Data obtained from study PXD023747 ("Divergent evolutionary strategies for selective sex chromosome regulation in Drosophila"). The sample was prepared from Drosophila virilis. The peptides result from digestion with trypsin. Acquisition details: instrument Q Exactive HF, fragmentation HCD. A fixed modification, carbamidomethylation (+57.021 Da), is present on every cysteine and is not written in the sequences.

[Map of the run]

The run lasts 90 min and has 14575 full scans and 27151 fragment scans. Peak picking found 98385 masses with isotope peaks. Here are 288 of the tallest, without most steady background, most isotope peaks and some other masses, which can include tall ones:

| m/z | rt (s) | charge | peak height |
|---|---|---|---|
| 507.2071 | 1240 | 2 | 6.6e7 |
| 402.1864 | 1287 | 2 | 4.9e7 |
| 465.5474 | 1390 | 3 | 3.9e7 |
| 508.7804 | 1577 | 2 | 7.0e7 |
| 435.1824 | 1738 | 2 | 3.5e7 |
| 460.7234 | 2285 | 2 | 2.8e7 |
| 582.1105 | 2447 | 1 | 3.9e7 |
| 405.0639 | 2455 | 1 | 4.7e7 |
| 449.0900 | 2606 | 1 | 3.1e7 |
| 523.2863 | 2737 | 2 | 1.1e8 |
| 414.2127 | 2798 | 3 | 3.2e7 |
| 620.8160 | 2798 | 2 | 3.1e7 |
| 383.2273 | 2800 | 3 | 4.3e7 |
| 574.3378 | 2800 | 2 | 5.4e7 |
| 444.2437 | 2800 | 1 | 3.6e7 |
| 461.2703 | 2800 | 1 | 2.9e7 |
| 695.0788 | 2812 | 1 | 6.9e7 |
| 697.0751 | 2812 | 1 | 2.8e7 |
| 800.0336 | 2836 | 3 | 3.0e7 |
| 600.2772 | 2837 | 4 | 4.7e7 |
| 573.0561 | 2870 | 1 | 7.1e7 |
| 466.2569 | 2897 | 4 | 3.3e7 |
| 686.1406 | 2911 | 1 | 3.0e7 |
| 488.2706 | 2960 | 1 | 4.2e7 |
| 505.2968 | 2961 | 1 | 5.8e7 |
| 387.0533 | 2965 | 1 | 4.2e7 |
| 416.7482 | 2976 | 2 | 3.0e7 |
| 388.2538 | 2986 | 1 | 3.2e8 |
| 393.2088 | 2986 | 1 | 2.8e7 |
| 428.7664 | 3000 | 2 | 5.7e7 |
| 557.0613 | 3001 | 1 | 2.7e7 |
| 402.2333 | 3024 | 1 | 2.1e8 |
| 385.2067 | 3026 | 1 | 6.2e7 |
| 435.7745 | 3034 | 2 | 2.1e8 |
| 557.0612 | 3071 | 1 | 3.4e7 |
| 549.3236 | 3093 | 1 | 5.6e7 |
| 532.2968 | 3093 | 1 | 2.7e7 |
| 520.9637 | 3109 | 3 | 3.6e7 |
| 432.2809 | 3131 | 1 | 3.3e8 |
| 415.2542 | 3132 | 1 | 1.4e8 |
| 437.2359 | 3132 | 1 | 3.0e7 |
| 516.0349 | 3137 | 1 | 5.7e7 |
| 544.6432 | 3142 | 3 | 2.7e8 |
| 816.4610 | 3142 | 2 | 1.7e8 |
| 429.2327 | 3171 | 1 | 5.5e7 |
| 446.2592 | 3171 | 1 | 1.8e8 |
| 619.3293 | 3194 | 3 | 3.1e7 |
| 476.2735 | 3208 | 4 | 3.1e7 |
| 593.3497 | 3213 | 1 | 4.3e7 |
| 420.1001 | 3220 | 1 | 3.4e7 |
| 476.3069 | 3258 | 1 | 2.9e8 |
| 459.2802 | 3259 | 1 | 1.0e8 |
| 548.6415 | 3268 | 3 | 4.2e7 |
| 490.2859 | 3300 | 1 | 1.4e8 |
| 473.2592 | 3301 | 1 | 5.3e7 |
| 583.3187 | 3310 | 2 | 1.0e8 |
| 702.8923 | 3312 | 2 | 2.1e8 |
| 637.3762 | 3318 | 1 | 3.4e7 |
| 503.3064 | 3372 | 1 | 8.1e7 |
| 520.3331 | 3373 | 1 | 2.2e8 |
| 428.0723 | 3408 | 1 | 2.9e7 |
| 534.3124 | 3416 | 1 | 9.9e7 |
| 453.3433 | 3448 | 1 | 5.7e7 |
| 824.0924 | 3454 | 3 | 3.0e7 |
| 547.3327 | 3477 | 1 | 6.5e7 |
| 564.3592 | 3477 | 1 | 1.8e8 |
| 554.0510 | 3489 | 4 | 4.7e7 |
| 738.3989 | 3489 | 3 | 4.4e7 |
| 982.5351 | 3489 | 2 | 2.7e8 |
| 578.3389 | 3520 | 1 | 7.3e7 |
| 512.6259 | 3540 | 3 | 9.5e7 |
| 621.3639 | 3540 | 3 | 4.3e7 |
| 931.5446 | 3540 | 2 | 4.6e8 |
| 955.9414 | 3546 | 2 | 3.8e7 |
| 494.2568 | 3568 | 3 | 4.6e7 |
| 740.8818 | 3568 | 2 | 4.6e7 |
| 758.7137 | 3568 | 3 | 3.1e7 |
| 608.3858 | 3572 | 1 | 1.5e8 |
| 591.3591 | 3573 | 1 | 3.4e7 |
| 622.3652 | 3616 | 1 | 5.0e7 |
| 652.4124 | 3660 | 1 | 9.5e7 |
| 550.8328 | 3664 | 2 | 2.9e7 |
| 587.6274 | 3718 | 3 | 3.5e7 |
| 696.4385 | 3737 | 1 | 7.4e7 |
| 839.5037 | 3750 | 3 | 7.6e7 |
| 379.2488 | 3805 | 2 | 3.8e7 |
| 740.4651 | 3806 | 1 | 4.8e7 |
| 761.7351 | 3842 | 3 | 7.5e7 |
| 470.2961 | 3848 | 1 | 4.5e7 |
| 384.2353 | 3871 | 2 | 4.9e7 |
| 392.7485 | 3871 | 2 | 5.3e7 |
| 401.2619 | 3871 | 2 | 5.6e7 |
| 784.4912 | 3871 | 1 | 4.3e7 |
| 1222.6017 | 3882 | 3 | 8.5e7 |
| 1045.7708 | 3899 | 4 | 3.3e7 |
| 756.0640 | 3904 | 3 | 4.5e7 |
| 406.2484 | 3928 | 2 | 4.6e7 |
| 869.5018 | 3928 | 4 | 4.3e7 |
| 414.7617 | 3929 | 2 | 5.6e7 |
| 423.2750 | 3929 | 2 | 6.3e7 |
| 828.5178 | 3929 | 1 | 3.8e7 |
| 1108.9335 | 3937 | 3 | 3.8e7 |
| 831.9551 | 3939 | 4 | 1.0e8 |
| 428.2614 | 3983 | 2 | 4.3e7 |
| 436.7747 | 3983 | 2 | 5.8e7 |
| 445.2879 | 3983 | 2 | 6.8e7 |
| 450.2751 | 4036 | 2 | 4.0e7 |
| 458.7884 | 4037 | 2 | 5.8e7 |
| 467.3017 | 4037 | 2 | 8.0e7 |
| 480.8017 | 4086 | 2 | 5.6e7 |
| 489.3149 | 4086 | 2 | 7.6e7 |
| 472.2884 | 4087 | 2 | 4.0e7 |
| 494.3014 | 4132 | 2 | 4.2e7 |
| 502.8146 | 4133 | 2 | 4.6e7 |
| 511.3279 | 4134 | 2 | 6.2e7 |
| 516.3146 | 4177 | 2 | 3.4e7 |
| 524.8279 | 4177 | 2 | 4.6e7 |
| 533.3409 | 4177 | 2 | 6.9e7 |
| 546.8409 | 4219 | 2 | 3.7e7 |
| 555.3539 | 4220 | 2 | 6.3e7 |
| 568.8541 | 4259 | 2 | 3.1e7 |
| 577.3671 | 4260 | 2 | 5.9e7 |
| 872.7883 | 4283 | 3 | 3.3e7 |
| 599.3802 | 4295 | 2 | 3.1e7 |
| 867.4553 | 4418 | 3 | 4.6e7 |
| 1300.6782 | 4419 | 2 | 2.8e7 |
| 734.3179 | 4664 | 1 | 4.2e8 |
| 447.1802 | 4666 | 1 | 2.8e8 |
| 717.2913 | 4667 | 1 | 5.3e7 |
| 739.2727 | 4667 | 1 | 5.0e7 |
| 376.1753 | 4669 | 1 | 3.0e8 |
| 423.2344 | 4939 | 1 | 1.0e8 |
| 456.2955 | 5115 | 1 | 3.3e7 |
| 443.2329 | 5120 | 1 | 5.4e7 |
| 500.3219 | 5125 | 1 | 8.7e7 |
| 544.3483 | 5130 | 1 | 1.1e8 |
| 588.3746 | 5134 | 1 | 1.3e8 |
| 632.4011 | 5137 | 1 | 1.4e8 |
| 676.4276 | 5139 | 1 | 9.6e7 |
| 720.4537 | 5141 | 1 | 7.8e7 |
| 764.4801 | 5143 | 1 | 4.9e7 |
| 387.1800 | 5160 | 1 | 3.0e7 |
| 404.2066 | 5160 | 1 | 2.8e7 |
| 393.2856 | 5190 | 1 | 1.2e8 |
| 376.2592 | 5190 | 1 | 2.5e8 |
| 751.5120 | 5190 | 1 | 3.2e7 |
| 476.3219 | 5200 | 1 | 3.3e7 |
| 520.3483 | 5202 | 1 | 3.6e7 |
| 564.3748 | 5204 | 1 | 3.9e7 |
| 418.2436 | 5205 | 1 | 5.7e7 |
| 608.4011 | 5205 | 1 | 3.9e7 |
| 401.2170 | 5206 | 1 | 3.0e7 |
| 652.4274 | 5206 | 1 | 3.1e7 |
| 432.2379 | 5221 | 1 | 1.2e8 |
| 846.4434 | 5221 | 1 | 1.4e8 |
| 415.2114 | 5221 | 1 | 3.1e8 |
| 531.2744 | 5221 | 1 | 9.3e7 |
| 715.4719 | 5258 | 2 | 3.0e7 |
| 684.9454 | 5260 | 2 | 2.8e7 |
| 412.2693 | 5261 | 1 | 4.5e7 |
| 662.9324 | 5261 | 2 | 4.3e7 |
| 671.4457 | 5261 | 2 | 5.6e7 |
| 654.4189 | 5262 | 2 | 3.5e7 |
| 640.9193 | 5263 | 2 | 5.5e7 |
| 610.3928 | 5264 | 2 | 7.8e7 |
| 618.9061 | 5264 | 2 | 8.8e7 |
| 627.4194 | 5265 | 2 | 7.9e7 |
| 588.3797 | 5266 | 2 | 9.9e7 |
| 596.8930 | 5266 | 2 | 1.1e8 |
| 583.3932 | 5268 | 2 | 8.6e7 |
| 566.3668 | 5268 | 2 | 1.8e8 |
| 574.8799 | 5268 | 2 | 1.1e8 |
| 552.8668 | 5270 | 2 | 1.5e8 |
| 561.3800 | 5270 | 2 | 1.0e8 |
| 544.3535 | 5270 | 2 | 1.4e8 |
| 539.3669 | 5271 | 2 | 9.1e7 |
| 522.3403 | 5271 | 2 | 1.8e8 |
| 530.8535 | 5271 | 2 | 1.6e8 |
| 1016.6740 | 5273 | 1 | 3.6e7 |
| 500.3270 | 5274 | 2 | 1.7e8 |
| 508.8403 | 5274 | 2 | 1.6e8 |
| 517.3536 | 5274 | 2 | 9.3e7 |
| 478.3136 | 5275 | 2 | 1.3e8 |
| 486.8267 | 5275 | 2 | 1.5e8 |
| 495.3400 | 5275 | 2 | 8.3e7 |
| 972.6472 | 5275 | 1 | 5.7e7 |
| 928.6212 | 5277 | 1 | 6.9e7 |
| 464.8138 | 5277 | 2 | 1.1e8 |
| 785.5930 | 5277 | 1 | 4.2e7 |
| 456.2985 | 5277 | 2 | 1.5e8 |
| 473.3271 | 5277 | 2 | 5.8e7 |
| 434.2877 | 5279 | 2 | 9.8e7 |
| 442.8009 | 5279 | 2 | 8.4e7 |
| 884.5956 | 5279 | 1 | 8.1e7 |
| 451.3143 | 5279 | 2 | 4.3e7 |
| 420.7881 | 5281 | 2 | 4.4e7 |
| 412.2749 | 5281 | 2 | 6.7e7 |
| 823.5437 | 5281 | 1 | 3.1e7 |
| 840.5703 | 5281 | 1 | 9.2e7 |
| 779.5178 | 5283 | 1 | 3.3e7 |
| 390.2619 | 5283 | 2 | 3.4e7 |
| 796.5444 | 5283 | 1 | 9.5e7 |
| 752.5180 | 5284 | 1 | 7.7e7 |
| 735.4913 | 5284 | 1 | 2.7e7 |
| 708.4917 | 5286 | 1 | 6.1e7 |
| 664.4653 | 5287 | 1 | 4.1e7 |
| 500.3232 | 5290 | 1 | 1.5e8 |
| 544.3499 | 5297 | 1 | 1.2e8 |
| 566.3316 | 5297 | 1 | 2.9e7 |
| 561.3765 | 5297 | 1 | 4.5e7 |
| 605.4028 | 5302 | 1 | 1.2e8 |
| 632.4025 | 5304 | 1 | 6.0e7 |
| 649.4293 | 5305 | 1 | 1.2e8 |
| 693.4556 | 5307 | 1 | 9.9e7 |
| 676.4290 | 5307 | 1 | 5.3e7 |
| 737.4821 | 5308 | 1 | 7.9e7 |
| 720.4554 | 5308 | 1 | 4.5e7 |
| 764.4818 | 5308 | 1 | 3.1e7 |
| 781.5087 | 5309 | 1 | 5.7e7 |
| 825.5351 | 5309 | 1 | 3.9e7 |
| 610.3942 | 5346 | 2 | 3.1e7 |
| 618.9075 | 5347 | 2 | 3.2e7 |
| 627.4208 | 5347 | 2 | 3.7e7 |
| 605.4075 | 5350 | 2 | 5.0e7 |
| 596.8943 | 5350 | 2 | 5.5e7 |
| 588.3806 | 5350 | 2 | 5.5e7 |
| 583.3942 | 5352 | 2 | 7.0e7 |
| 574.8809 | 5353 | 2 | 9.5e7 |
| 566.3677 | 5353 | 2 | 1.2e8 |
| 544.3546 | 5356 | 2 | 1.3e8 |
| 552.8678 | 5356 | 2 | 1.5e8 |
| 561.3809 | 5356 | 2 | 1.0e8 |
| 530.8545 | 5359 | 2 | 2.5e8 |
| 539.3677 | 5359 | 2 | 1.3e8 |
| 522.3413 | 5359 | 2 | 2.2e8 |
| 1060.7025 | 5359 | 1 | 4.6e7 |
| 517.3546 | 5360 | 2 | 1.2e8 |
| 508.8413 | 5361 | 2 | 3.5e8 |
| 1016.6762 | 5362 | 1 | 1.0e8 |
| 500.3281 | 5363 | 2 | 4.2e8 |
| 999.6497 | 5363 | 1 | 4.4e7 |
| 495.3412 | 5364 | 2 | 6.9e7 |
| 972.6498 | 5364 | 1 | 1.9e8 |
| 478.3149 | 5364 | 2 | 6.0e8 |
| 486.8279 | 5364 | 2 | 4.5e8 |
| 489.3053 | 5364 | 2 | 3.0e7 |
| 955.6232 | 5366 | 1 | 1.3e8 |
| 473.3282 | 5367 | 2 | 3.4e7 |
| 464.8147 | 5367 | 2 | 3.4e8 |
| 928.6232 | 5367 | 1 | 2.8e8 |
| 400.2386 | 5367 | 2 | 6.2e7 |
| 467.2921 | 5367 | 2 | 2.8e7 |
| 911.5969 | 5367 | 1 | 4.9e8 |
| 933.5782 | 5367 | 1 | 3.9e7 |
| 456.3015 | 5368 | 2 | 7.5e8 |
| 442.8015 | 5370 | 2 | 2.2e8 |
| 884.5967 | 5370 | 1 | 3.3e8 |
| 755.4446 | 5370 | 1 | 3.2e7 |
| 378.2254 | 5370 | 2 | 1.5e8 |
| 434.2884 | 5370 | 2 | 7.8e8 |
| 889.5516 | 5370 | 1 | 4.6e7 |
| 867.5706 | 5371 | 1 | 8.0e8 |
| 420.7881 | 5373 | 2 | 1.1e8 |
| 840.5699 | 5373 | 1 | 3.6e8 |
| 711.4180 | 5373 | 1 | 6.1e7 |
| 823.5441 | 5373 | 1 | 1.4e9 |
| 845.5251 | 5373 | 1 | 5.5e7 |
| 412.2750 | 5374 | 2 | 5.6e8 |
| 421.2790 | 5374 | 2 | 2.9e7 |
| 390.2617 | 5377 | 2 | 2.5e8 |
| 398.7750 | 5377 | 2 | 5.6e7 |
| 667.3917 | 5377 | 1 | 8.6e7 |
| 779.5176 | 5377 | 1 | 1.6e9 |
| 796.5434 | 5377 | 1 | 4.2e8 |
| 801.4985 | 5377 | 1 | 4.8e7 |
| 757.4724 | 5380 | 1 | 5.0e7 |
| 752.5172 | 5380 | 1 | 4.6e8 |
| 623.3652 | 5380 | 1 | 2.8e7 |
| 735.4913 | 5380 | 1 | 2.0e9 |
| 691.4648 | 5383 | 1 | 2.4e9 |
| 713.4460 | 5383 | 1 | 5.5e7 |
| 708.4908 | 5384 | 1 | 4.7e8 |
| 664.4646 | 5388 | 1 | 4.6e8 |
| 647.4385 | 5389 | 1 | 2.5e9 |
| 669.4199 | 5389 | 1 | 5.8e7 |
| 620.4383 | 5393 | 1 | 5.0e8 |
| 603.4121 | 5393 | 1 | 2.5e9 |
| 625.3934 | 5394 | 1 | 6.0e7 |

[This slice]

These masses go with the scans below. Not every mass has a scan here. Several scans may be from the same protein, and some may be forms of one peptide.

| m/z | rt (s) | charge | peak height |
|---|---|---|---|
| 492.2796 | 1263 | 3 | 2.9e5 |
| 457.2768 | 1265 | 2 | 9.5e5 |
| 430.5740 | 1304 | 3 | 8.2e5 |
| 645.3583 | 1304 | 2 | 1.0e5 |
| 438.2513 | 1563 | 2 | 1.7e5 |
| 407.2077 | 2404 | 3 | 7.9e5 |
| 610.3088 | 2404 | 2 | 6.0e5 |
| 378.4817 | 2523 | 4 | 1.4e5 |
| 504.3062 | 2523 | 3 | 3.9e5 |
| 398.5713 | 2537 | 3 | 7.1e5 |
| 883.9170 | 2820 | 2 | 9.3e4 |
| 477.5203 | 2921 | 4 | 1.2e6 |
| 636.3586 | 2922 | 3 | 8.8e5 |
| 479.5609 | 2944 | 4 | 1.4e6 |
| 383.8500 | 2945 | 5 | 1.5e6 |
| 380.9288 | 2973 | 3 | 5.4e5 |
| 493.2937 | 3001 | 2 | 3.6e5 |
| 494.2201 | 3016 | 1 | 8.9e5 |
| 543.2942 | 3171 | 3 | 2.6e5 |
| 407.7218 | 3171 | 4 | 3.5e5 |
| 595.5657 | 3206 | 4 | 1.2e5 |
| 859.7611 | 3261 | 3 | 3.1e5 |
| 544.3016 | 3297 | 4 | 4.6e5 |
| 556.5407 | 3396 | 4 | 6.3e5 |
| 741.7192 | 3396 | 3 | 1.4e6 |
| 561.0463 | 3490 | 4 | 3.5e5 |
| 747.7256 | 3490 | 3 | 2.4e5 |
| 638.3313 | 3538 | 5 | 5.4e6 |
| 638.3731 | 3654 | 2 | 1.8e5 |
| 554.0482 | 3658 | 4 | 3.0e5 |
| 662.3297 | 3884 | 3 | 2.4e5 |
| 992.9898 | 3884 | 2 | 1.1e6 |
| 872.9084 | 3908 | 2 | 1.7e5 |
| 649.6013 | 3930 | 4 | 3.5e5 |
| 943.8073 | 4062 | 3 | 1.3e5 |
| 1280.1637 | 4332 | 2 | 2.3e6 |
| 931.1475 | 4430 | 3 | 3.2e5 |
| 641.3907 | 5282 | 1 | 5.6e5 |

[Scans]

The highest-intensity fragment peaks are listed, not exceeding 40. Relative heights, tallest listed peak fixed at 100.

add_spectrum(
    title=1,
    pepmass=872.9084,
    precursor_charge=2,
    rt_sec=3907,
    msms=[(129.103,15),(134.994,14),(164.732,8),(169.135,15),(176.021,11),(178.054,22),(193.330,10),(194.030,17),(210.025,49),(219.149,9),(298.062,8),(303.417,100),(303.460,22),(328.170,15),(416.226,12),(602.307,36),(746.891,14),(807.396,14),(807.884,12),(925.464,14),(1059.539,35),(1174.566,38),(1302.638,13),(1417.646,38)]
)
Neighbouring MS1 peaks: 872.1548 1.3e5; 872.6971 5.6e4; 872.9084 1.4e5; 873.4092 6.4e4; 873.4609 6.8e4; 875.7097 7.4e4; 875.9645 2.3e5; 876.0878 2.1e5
Proposed sequence: MPVDQDWTAVWSGPR
Reliability: firm
Next best: none found
Fragment matches: 328.170 (b3), 416.226 (y4), 602.307 (y5), 807.396 (y14(2+)), 1059.539 (y9), 1174.566 (y10), 1302.638 (y11), 1417.646 (y12)

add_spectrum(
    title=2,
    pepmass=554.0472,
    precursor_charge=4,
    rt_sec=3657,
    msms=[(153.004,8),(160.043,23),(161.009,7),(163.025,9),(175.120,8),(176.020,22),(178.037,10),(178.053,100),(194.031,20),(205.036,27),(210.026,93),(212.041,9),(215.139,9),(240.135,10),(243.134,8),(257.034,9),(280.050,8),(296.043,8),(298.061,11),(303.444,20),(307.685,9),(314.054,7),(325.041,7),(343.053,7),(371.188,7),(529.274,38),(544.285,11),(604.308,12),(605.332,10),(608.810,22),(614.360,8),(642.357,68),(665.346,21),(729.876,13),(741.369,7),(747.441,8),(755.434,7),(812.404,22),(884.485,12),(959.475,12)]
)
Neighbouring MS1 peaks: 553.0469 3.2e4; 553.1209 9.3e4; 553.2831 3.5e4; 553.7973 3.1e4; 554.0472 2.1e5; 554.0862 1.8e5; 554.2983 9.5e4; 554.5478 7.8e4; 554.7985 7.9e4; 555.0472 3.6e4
Proposed sequence: GRLDSIIEIEKFAHEQTAR
Reliability: firm
Next best: none found
Fragment matches: 175.120 (y1), 371.188 (y6(2+)), 529.274 (b5), 544.285 (y9(2+)), 604.308 (y5), 608.810 (y10(2+)), 614.360 (a6), 642.357 (b6), 665.346 (y11(2+)), 729.876 (y12(2+)), 741.369 (y6), 755.434 (b7), 812.404 (y7), 884.485 (b8), 959.475 (y8)

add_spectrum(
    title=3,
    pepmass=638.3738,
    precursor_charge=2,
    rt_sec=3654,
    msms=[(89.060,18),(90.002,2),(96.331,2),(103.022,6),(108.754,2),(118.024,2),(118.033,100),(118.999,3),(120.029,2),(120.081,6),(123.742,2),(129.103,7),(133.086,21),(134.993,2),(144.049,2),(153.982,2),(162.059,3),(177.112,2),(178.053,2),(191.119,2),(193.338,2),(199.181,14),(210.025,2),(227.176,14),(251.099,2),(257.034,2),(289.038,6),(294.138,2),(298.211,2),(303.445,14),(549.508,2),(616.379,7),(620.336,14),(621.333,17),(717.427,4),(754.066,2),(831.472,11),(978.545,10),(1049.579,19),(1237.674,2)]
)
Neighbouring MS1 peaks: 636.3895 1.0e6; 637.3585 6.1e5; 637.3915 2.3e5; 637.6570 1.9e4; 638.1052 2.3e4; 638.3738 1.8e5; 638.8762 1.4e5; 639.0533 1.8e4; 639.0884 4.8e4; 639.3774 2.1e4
Proposed sequence: ILAFNTSVAIAR
Reliability: good
Next best: none found
Fragment matches: 120.081 (immonium F), 199.181 (a2), 227.176 (b2), 298.211 (b3), 616.379 (y6), 717.427 (y7), 831.472 (y8), 978.545 (y9), 1049.579 (y10)

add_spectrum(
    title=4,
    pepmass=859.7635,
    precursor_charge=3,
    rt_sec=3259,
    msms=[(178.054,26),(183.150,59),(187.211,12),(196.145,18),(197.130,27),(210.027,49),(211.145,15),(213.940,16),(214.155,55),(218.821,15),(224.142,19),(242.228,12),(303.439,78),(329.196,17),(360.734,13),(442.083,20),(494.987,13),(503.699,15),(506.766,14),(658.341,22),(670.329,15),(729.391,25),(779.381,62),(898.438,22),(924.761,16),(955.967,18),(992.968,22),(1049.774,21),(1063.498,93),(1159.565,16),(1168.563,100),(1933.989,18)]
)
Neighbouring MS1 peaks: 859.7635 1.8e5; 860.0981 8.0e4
Proposed sequence: QLPISQDSLDSSSSSSTKASELPGR
Reliability: good
Next best: none found
Fragment matches: 183.150 (int(LP-CO)), 211.145 (int(LP)), 214.155 (a2), 224.142 (b2-H2O), 329.196 (y3), 658.341 (y6), 729.391 (y7), 779.381 (y23(3+)), 898.438 (y18(2+)), 955.967 (y19(2+)), 1063.498 (y21(2+)), 1159.565 (y23-H2O(2+)), 1168.563 (y23(2+))

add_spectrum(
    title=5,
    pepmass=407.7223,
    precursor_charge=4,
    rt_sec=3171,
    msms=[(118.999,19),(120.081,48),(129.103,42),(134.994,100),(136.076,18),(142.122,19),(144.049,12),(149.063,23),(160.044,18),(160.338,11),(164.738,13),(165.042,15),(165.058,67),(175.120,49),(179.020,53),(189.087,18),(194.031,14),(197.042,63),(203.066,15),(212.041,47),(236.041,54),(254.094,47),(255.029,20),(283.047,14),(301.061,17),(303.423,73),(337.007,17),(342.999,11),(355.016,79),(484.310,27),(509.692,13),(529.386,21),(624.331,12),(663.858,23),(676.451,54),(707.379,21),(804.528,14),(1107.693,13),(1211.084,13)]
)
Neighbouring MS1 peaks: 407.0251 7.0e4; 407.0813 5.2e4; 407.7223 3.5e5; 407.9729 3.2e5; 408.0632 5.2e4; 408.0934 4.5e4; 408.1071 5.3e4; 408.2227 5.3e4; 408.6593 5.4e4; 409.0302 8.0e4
Proposed sequence: ITSDEDYKFLIKR
Reliability: firm
Next best: none found
Fragment matches: 120.081 (immonium F), 136.076 (immonium Y), 175.120 (y1), 484.310 (y7(2+)), 529.386 (y4), 663.858 (y10(2+)), 676.451 (y5), 707.379 (y11(2+))

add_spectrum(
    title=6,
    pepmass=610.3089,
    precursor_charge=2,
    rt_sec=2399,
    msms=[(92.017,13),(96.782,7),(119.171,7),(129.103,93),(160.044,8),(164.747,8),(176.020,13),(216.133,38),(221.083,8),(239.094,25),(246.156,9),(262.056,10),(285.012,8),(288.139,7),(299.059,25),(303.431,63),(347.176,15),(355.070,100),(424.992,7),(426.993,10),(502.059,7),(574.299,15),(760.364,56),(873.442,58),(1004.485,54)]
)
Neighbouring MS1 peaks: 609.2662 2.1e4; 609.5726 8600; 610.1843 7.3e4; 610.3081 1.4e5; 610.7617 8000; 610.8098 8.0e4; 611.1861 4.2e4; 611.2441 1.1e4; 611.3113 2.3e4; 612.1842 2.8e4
Proposed sequence: SKMLADQAEAR
Reliability: firm
Next best: none found
Fragment matches: 216.133 (b2), 246.156 (y2), 347.176 (b3), 574.299 (y5), 760.364 (y7), 873.442 (y8), 1004.485 (y9)

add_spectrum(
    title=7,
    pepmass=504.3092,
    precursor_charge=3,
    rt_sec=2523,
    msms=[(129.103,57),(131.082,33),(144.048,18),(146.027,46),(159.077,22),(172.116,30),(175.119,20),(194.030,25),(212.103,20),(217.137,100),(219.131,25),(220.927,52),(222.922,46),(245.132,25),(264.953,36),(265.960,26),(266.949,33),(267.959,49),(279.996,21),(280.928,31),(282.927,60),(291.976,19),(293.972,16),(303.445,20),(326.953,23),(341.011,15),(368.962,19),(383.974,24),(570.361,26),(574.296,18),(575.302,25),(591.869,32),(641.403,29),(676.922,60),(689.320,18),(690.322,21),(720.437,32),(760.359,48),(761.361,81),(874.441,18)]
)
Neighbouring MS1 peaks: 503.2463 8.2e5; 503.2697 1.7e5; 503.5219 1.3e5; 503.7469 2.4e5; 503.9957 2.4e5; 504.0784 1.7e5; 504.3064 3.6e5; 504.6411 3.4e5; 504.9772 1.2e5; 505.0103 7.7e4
Proposed sequence: ASAVLRSQKPVQVK
Reliability: good
Next best: none found
Fragment matches: 129.103 (y1-H2O), 131.082 (a2), 159.077 (b2), 212.103 (b3-H2O), 570.361 (y5), 591.869 (y10(2+)), 641.403 (y11(2+)), 676.922 (y12(2+)), 720.437 (y13(2+))

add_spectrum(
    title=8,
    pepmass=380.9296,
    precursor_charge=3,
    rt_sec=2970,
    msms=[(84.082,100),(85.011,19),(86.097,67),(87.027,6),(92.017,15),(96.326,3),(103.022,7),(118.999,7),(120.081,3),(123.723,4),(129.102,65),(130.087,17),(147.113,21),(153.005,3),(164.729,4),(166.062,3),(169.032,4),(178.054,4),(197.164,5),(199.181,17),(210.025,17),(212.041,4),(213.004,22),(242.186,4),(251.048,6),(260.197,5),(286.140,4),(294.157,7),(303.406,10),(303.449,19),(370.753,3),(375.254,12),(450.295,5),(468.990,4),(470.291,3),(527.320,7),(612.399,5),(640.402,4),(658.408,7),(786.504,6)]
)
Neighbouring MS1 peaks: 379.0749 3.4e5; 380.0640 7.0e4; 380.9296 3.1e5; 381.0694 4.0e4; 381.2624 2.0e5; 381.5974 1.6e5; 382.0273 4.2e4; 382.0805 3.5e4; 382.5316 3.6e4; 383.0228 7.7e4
Proposed sequence: KLIKDGLIIK
Reliability: good
Next best: none found
Fragment matches: 84.082 (immonium K-NH3), 86.097 (immonium L/I), 129.102 (y1-H2O), 130.087 (y1-NH3), 147.113 (y1), 242.186 (b2), 260.197 (y2), 286.140 (int(DGL)), 375.254 (prec-NH3(3+)), 450.295 (y8(2+)), 640.402 (y6-H2O), 658.408 (y6), 786.504 (y7)

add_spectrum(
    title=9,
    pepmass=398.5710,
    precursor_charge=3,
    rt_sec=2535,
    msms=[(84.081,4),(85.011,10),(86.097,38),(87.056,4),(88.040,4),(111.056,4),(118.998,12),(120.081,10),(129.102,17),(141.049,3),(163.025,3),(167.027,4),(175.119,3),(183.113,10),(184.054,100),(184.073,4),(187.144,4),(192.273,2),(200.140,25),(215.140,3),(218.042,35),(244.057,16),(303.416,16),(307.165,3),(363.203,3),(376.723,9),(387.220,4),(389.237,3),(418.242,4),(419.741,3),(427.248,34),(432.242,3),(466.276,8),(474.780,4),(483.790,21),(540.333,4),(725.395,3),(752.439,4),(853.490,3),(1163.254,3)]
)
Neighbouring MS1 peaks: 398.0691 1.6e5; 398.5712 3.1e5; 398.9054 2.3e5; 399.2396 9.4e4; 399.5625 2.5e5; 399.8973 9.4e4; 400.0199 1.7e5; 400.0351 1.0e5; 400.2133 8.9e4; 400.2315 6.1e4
Proposed sequence: NLLTGTKYRK
Reliability: firm
Next best: none found
Fragment matches: 84.081 (immonium K-NH3), 86.097 (immonium L/I), 87.056 (a1), 129.102 (y1-H2O), 200.140 (a2), 376.723 (y6(2+)), 418.242 (y7-H2O(2+)), 427.248 (y7(2+)), 466.276 (y3), 474.780 (y8-H2O(2+)), 483.790 (y8(2+)), 540.333 (y9(2+)), 752.439 (y6), 853.490 (y7)

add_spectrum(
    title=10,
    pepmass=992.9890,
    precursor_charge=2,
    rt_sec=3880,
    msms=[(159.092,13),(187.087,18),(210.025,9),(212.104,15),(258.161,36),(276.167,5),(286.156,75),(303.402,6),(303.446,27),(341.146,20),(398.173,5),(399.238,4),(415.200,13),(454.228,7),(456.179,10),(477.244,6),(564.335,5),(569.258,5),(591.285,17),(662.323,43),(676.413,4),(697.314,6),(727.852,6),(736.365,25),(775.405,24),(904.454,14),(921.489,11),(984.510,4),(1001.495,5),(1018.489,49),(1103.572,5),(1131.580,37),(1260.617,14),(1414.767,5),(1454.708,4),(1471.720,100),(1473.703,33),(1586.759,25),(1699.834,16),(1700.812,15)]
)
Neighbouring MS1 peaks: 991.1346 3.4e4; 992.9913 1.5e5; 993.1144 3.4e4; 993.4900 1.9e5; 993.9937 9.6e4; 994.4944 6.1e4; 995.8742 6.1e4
Proposed sequence: VWLDPNEINEIANTNSR
Reliability: firm
Next best: none found
Fragment matches: 159.092 (immonium W), 212.104 (int(PN)), 258.161 (a2), 286.156 (b2), 341.146 (int(PNE)), 399.238 (b3), 415.200 (int(WLD)), 454.228 (int(PNEI)), 477.244 (y4), 591.285 (y5), 662.323 (y6), 697.314 (int(PNEINE)), 727.852 (y13-NH3(2+)), 736.365 (y13(2+)), 775.405 (y7), 904.454 (y8), 1018.489 (y9), 1131.580 (y10), 1260.617 (y11), 1454.708 (y13-NH3), 1471.720 (y13), 1586.759 (y14), 1699.834 (y15)

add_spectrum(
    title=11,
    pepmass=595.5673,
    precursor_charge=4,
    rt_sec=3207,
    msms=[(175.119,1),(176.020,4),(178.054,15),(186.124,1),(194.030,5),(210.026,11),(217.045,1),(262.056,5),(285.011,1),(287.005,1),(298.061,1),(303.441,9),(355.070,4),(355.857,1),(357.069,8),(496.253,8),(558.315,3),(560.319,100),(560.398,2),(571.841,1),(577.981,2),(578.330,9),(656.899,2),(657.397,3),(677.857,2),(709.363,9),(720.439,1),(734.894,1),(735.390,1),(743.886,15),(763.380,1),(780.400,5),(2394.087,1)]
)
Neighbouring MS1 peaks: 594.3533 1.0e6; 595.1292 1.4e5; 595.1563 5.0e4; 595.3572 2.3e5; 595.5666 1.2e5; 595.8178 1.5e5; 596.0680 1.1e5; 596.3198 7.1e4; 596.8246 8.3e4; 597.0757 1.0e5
Proposed sequence: RDVKKPFSTEPSNLANVSSFR
Reliability: good
Next best: none found
Fragment matches: 175.119 (y1), 496.253 (y4), 677.857 (b12-H2O(2+)), 709.363 (y6), 743.886 (b13(2+)), 763.380 (y7-NH3), 780.400 (y7)

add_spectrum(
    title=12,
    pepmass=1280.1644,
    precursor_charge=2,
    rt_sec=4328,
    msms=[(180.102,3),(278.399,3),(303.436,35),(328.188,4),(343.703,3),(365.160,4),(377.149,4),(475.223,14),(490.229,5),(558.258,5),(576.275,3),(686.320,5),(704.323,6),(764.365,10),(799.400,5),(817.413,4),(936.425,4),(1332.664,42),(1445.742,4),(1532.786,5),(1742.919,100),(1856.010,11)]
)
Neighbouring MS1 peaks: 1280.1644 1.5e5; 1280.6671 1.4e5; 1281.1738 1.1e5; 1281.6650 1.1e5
Proposed sequence: unidentified

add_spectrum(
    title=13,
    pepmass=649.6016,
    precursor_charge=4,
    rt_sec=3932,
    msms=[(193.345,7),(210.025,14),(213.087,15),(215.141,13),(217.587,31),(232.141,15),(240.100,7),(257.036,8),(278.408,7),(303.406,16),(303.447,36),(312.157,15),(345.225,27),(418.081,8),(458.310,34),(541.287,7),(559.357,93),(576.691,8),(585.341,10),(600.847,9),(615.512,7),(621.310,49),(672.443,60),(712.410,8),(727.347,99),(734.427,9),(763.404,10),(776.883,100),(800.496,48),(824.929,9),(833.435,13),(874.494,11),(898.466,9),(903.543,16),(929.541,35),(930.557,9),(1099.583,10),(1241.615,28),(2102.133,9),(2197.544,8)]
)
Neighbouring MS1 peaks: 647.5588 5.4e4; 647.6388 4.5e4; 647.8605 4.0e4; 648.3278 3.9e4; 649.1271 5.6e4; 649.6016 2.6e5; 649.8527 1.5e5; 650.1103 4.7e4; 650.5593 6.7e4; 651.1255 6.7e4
Proposed sequence: SATRKPDQLEDPDVLEQLTLLGR isolated at M+1
Reliability: good
Next best: none found
Fragment matches: 213.087 (int(PD)), 215.141 (int(LT)), 232.141 (y2), 312.157 (int(PDV)), 345.225 (y3), 458.310 (y4), 559.357 (y5), 621.310 (b11(2+)), 672.443 (y6), 727.347 (b13(2+)), 776.883 (b14(2+)), 800.496 (y7), 833.435 (b15(2+)), 929.541 (y8), 1241.615 (b11)

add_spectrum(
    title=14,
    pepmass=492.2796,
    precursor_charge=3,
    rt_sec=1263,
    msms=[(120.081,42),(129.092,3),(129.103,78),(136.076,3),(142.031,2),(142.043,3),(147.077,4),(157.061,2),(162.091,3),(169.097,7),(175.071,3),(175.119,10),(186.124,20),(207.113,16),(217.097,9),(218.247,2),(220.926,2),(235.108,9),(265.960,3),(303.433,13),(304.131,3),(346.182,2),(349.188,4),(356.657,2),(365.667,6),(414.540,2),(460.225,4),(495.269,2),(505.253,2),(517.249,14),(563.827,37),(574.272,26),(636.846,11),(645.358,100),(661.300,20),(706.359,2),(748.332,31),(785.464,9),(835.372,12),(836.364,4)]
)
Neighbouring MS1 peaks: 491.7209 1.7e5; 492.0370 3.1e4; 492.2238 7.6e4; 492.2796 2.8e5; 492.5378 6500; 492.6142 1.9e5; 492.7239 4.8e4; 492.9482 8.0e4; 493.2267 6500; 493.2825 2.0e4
Proposed sequence: GKYGQRPAKNTVR
Reliability: good
Next best: none found
Fragment matches: 136.076 (immonium Y), 169.097 (b2-NH3), 175.119 (y1), 186.124 (b2), 349.188 (b3), 505.253 (int(YGQR)), 563.827 (y10(2+)), 636.846 (y11-NH3(2+)), 645.358 (y11(2+)), 785.464 (y7)
Another precursor seems to contribute: FSSSGGGGGGGR (2+), giving 235.108 (b2), 346.182 (y4), 460.225 (y6), 517.249 (y7), 574.272 (y8), 661.300 (y9), 748.332 (y10), 835.372 (y11)

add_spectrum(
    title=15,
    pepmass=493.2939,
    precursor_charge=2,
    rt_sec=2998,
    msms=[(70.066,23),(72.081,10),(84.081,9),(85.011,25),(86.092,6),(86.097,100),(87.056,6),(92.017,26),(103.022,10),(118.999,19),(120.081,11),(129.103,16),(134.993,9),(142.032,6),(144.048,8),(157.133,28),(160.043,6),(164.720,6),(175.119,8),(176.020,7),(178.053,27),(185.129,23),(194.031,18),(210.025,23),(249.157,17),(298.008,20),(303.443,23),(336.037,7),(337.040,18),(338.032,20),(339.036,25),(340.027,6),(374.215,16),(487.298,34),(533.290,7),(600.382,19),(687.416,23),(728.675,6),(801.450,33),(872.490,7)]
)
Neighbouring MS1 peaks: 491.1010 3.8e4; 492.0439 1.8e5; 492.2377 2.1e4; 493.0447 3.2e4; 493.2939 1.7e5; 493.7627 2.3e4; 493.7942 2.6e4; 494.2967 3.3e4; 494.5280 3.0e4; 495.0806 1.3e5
Proposed sequence: LANSLLAQR
Reliability: firm
Next best: none found
Fragment matches: 86.097 (immonium L/I), 87.056 (immonium N), 157.133 (a2), 175.119 (y1), 185.129 (b2), 374.215 (y3), 487.298 (y4), 600.382 (y5), 687.416 (y6), 801.450 (y7), 872.490 (y8)

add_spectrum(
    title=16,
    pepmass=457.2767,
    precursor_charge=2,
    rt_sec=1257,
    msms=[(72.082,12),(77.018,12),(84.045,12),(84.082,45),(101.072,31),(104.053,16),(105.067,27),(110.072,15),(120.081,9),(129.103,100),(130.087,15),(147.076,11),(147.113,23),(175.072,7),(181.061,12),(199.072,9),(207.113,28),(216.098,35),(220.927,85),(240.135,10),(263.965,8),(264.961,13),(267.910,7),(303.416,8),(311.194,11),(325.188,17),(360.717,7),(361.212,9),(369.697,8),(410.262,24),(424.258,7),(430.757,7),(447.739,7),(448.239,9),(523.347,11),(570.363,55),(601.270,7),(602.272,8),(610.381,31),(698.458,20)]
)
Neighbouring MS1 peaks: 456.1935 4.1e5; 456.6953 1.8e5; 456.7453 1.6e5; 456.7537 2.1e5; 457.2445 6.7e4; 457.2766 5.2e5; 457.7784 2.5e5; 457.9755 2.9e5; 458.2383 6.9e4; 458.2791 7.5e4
Proposed sequence: SQKPVQVK
Reliability: good
Next best: none found
Fragment matches: 72.082 (immonium V), 84.045 (immonium Q-NH3), 84.082 (immonium K-NH3), 101.072 (immonium Q), 129.103 (y1-H2O), 130.087 (y1-NH3), 147.113 (y1), 199.072 (b2-NH3), 216.098 (b2), 325.188 (int(PVQ)), 424.258 (int(PVQV)), 570.363 (y5), 698.458 (y6)

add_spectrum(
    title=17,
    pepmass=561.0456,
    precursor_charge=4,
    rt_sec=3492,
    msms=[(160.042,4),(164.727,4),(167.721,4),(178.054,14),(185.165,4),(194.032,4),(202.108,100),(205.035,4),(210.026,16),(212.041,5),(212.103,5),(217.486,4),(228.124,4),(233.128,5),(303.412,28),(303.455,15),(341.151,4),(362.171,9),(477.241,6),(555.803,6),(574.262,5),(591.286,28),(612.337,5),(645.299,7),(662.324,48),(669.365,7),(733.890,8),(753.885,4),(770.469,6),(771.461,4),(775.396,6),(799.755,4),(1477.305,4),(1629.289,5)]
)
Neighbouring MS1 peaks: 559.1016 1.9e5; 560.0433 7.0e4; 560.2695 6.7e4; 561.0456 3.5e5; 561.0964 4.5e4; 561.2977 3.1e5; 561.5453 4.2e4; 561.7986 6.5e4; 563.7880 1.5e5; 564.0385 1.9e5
Relative to scan 10, the neutral mass is about 256.19 Da heavier. Shared peaks include scan 10's y4, y5, y6 and y7.
Proposed sequence: KKVWLDPNEINEIANTNSR
Reliability: good
Next best: none found
Fragment matches: 477.241 (y4), 555.803 (b9(2+)), 574.262 (y5-NH3), 591.286 (y5), 612.337 (b10(2+)), 645.299 (y6-NH3), 662.324 (y6), 669.365 (b11(2+)), 733.890 (b12(2+)), 770.469 (b6), 775.396 (y7)

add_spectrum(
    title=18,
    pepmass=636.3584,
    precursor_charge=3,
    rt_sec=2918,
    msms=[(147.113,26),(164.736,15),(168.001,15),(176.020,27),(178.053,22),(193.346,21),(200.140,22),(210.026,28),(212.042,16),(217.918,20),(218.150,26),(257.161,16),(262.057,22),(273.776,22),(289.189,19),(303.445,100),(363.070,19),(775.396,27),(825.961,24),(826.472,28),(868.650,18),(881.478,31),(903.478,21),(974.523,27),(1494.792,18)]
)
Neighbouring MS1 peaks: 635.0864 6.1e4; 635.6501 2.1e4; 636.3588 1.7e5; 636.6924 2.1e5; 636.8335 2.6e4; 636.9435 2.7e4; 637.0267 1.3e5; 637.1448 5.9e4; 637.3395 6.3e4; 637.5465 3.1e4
Proposed sequence: KQELIALHAKEDEIAAK
Reliability: good
Next best: none found
Fragment matches: 147.113 (y1), 200.140 (y2-H2O), 218.150 (y2), 257.161 (b2), 289.189 (y3), 775.396 (y7), 825.961 (y15(2+)), 881.478 (y16-NH3(2+)), 903.478 (y8), 974.523 (y9)

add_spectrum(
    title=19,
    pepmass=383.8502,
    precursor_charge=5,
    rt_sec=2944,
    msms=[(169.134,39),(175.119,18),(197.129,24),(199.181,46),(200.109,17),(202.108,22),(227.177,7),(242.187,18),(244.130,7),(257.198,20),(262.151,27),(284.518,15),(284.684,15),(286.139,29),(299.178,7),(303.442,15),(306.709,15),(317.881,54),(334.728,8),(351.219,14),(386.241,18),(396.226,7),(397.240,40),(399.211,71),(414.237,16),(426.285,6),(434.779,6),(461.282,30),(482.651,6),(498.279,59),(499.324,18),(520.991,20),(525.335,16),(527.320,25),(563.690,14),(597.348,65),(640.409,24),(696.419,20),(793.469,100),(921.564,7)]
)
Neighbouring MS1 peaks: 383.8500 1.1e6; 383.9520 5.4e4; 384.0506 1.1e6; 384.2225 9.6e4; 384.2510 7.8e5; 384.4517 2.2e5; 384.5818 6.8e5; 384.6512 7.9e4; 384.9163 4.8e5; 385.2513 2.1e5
Proposed sequence: LIKDGLIIKKPVVVHSR
Reliability: firm
Next best: none found
Fragment matches: 169.134 (b3-H2O(2+)), 175.119 (y1), 197.129 (int(PV)), 199.181 (a2), 200.109 (y3(2+)), 227.177 (b2), 242.187 (int(IK)), 244.130 (int(KD)), 257.198 (int(KK)), 262.151 (y2), 286.139 (int(DGL)), 299.178 (y5(2+)), 397.240 (y7(2+)), 399.211 (y3), 414.237 (int(IKDG)), 461.282 (y8(2+)), 482.651 (y13(3+)), 498.279 (y4), 499.324 (a5), 520.991 (y14(3+)), 525.335 (y9(2+)), 527.320 (b5), 563.690 (y15(3+)), 597.348 (y5), 640.409 (b6), 696.419 (y6), 793.469 (y7), 921.564 (y8)

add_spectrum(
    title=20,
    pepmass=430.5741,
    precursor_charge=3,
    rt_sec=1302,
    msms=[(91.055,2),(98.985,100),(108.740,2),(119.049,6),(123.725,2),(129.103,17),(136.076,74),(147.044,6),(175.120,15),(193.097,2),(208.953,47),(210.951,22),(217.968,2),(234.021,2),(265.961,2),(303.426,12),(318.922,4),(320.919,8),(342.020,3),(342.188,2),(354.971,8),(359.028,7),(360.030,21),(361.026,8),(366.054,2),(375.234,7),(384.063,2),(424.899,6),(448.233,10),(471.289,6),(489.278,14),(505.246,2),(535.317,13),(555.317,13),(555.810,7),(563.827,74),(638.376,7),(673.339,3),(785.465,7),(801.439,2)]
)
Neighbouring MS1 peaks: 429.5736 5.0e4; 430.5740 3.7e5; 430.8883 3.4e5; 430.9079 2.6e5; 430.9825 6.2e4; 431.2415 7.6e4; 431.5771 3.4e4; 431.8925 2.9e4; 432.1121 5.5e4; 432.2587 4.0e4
Relative to scan 14, the neutral mass is about 185.12 Da lighter. Shared peaks include scan 14's y1, y7 and y10(2+).
Proposed sequence: YGQRPAKNTVR
Reliability: firm
Next best: none found
Fragment matches: 136.076 (immonium Y), 175.120 (y1), 193.097 (a2), 342.188 (int(GQR)), 375.234 (y3), 424.899 (prec-NH3(3+)), 471.289 (y8(2+)), 489.278 (y4), 505.246 (b4), 535.317 (y9(2+)), 555.317 (y10-NH3(2+)), 563.827 (y10(2+)), 673.339 (b6), 785.465 (y7), 801.439 (b7)

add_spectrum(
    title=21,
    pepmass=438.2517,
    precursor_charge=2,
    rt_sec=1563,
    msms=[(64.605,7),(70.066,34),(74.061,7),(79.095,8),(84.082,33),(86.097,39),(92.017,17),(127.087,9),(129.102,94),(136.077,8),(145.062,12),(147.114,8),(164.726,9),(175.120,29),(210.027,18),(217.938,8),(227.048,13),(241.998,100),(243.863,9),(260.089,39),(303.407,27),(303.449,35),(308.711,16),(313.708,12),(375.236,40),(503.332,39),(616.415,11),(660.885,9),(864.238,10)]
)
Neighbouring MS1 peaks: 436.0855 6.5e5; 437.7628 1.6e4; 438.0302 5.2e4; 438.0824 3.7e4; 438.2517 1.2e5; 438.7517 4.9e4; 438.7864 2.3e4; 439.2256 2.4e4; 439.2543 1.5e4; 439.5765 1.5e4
Proposed sequence: SGDLKVTR
Reliability: good
Next best: none found
Fragment matches: 74.061 (immonium T), 84.082 (immonium K-NH3), 86.097 (immonium L/I), 145.062 (b2), 175.120 (y1), 260.089 (b3), 308.711 (y5(2+)), 375.236 (y3), 503.332 (y4), 616.415 (y5)

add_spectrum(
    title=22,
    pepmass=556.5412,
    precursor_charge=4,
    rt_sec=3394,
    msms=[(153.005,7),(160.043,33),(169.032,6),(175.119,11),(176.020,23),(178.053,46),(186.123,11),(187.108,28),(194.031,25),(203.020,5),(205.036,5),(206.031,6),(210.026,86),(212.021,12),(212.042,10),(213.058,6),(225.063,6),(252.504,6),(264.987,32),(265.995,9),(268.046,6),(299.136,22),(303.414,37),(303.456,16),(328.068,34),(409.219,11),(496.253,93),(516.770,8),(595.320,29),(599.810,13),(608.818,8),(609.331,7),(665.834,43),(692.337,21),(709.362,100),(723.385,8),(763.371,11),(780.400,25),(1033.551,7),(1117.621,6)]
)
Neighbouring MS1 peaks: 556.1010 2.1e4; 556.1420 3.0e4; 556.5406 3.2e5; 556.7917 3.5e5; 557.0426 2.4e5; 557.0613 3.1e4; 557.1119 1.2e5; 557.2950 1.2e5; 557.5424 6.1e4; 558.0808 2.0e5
Compared with scan 11, the neutral mass is about 156.10 Da lighter. The peaks in common include scan 11's y1, y4, y6 and y7. Shifted by that mass, divided by the ion's charge: that scan's b13(2+) to 665.834 (b12(2+) here).
Proposed sequence: DVKKPFSTEPSNLANVSSFR
Reliability: good
Next best: none found
Fragment matches: 175.119 (y1), 187.108 (a2), 299.136 (int(PSN)), 409.219 (y3), 496.253 (y4), 516.770 (b9(2+)), 595.320 (y5), 599.810 (b11-H2O(2+)), 608.818 (b11(2+)), 665.834 (b12(2+)), 692.337 (y6-NH3), 709.362 (y6), 763.371 (y7-NH3), 780.400 (y7)

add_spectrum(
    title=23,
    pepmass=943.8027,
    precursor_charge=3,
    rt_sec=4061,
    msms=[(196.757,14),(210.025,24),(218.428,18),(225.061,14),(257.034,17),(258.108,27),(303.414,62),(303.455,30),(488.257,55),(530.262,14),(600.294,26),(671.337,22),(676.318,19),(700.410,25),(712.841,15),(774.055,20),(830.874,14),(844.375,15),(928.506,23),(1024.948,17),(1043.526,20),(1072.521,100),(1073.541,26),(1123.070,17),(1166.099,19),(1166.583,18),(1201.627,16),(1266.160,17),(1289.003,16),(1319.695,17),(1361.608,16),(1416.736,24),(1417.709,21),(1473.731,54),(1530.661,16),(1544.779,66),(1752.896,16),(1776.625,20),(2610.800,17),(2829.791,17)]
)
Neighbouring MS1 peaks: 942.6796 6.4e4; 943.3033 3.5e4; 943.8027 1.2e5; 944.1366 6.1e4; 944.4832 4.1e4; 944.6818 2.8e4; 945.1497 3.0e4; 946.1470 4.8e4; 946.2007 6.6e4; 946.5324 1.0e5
Proposed sequence: AVAGEASVPFFHAAGPEFDEVLVGQGAR isolated at M+1
Reliability: good
Next best: none found
Fragment matches: 258.108 (int(AGE)), 488.257 (y5), 600.294 (int(PFFHA)), 700.410 (y7), 928.506 (y9), 1072.521 (y20(2+)), 1416.736 (y13), 1473.731 (y14), 1544.779 (y15), 1752.896 (y17)

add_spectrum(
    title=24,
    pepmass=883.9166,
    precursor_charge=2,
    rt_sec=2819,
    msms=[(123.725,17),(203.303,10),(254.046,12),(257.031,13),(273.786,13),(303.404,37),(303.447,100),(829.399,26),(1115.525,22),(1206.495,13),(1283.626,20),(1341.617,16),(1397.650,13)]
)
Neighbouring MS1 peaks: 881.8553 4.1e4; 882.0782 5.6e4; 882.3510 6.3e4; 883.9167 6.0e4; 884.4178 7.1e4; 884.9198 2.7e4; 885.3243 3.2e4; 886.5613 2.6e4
Proposed sequence: SGGPAGGPAGAASPGGGMGTPR
Reliability: tentative
Next best: none found
Fragment matches: 829.399 (y9), 1115.525 (y13), 1283.626 (y15), 1397.650 (y17)

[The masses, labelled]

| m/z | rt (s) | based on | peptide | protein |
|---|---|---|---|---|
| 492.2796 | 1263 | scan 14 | GKYGQRPAKNTVR | Large ribosomal subunit protein eL28 (B4MFW1) |
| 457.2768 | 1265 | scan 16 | SQKPVQVK | Large ribosomal subunit protein eL28 (B4MFW1) |
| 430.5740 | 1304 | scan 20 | YGQRPAKNTVR | Large ribosomal subunit protein eL28 (B4MFW1) |
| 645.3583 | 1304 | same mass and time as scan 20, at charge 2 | YGQRPAKNTVR | Large ribosomal subunit protein eL28 (B4MFW1) |
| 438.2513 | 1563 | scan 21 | SGDLKVTR | Uncharacterized protein, isoform C (A0A0Q9WIG9) |
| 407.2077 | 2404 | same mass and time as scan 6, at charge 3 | SKMLADQAEAR | Ribosomal protein L19 (B4LL16) |
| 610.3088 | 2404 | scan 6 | SKMLADQAEAR | Ribosomal protein L19 (B4LL16) |
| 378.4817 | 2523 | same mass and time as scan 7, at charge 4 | ASAVLRSQKPVQVK | Large ribosomal subunit protein eL28 (B4MFW1) |
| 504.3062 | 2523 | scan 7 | ASAVLRSQKPVQVK | Large ribosomal subunit protein eL28 (B4MFW1) |
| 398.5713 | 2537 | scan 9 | NLLTGTKYRK | Large ribosomal subunit protein eL28 (B4MFW1) |
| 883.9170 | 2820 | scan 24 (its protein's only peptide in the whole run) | SGGPAGGPAGAASPGGGMGTPR (uncertain) | Dynein light intermediate chain (A0A0Q9WKF4), if the peptide is right (rests on one peptide) |
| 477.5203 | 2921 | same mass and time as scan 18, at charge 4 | KQELIALHAKEDEIAAK | Ribosomal protein L19 (B4LL16) |
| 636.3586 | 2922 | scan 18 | KQELIALHAKEDEIAAK | Ribosomal protein L19 (B4LL16) |
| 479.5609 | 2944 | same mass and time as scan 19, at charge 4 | LIKDGLIIKKPVVVHSR | Ribosomal protein L19 (B4LL16) |
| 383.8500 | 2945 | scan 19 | LIKDGLIIKKPVVVHSR | Ribosomal protein L19 (B4LL16) |
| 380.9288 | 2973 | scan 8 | KLIKDGLIIK | Ribosomal protein L19 (B4LL16) |
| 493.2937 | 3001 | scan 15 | LANSLLAQR | Uncharacterized protein, isoform D (A0A0Q9W8Q9) |
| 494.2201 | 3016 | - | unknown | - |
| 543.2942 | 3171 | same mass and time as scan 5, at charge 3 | ITSDEDYKFLIKR | [histone H3]-lysine(36) N-trimethyltransferase (B4LGJ8) |
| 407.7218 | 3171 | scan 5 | ITSDEDYKFLIKR | [histone H3]-lysine(36) N-trimethyltransferase (B4LGJ8) |
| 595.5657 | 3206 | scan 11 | RDVKKPFSTEPSNLANVSSFR | Large ribosomal subunit protein eL28 (B4MFW1) |
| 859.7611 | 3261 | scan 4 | QLPISQDSLDSSSSSSTKASELPGR | [histone H3]-lysine(36) N-trimethyltransferase (B4LGJ8) |
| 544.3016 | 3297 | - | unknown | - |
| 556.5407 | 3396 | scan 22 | DVKKPFSTEPSNLANVSSFR | Large ribosomal subunit protein eL28 (B4MFW1) |
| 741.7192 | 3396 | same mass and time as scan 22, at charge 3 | DVKKPFSTEPSNLANVSSFR | Large ribosomal subunit protein eL28 (B4MFW1) |
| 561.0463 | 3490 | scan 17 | KKVWLDPNEINEIANTNSR | Ribosomal protein L19 (B4LL16) |
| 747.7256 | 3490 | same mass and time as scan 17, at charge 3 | KKVWLDPNEINEIANTNSR | Ribosomal protein L19 (B4LL16) |
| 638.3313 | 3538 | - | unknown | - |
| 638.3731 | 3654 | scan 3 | ILAFNTSVAIAR | HEAT repeat-containing protein 1 (B4LRQ0) |
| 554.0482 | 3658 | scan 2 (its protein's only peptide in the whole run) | GRLDSIIEIEKFAHEQTAR | Telomere-associated protein Rif1 N-terminal domain-containing protein (B4LKQ6) (rests on one peptide) |
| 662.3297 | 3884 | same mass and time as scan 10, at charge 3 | VWLDPNEINEIANTNSR | Ribosomal protein L19 (B4LL16) |
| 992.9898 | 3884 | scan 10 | VWLDPNEINEIANTNSR | Ribosomal protein L19 (B4LL16) |
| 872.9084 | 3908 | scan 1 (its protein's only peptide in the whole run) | MPVDQDWTAVWSGPR | Small ribosomal subunit protein mS35 mitochondrial conserved domain-containing protein (B4LE29) (rests on one peptide) |
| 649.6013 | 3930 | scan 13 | SATRKPDQLEDPDVLEQLTLLGR isolated at M+1 | [histone H3]-lysine(36) N-trimethyltransferase (B4LGJ8) |
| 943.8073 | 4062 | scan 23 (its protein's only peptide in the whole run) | AVAGEASVPFFHAAGPEFDEVLVGQGAR isolated at M+1 | Uncharacterized protein, isoform A (B4LMW9) (rests on one peptide) |
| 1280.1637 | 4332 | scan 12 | unknown | - |
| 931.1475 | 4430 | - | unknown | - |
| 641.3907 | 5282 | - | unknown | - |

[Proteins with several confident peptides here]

- Scans 4, 5 and 13: 3 peptides of [histone H3]-lysine(36) N-trimethyltransferase (Dvir\GJ13235, B4LGJ8). These scans cover residues 829-853, 1297-1319 and 1940-1952 of its 2005 residues.
- Scans 6, 8, 10, 17, 18 and 19: 6 peptides of Ribosomal protein L19 (Dvir\GJ22263, B4LL16). These scans cover residues 20-38, 43-60, 152-162 and 181-197 of its 203 residues.
- Scans 7, 9, 11, 14, 16, 20 and 22: 7 peptides of Large ribosomal subunit protein eL28 (Dvir\GJ15527, B4MFW1). These scans cover residues 23-43, 71-83, 99-108 and 118-131 of its 144 residues.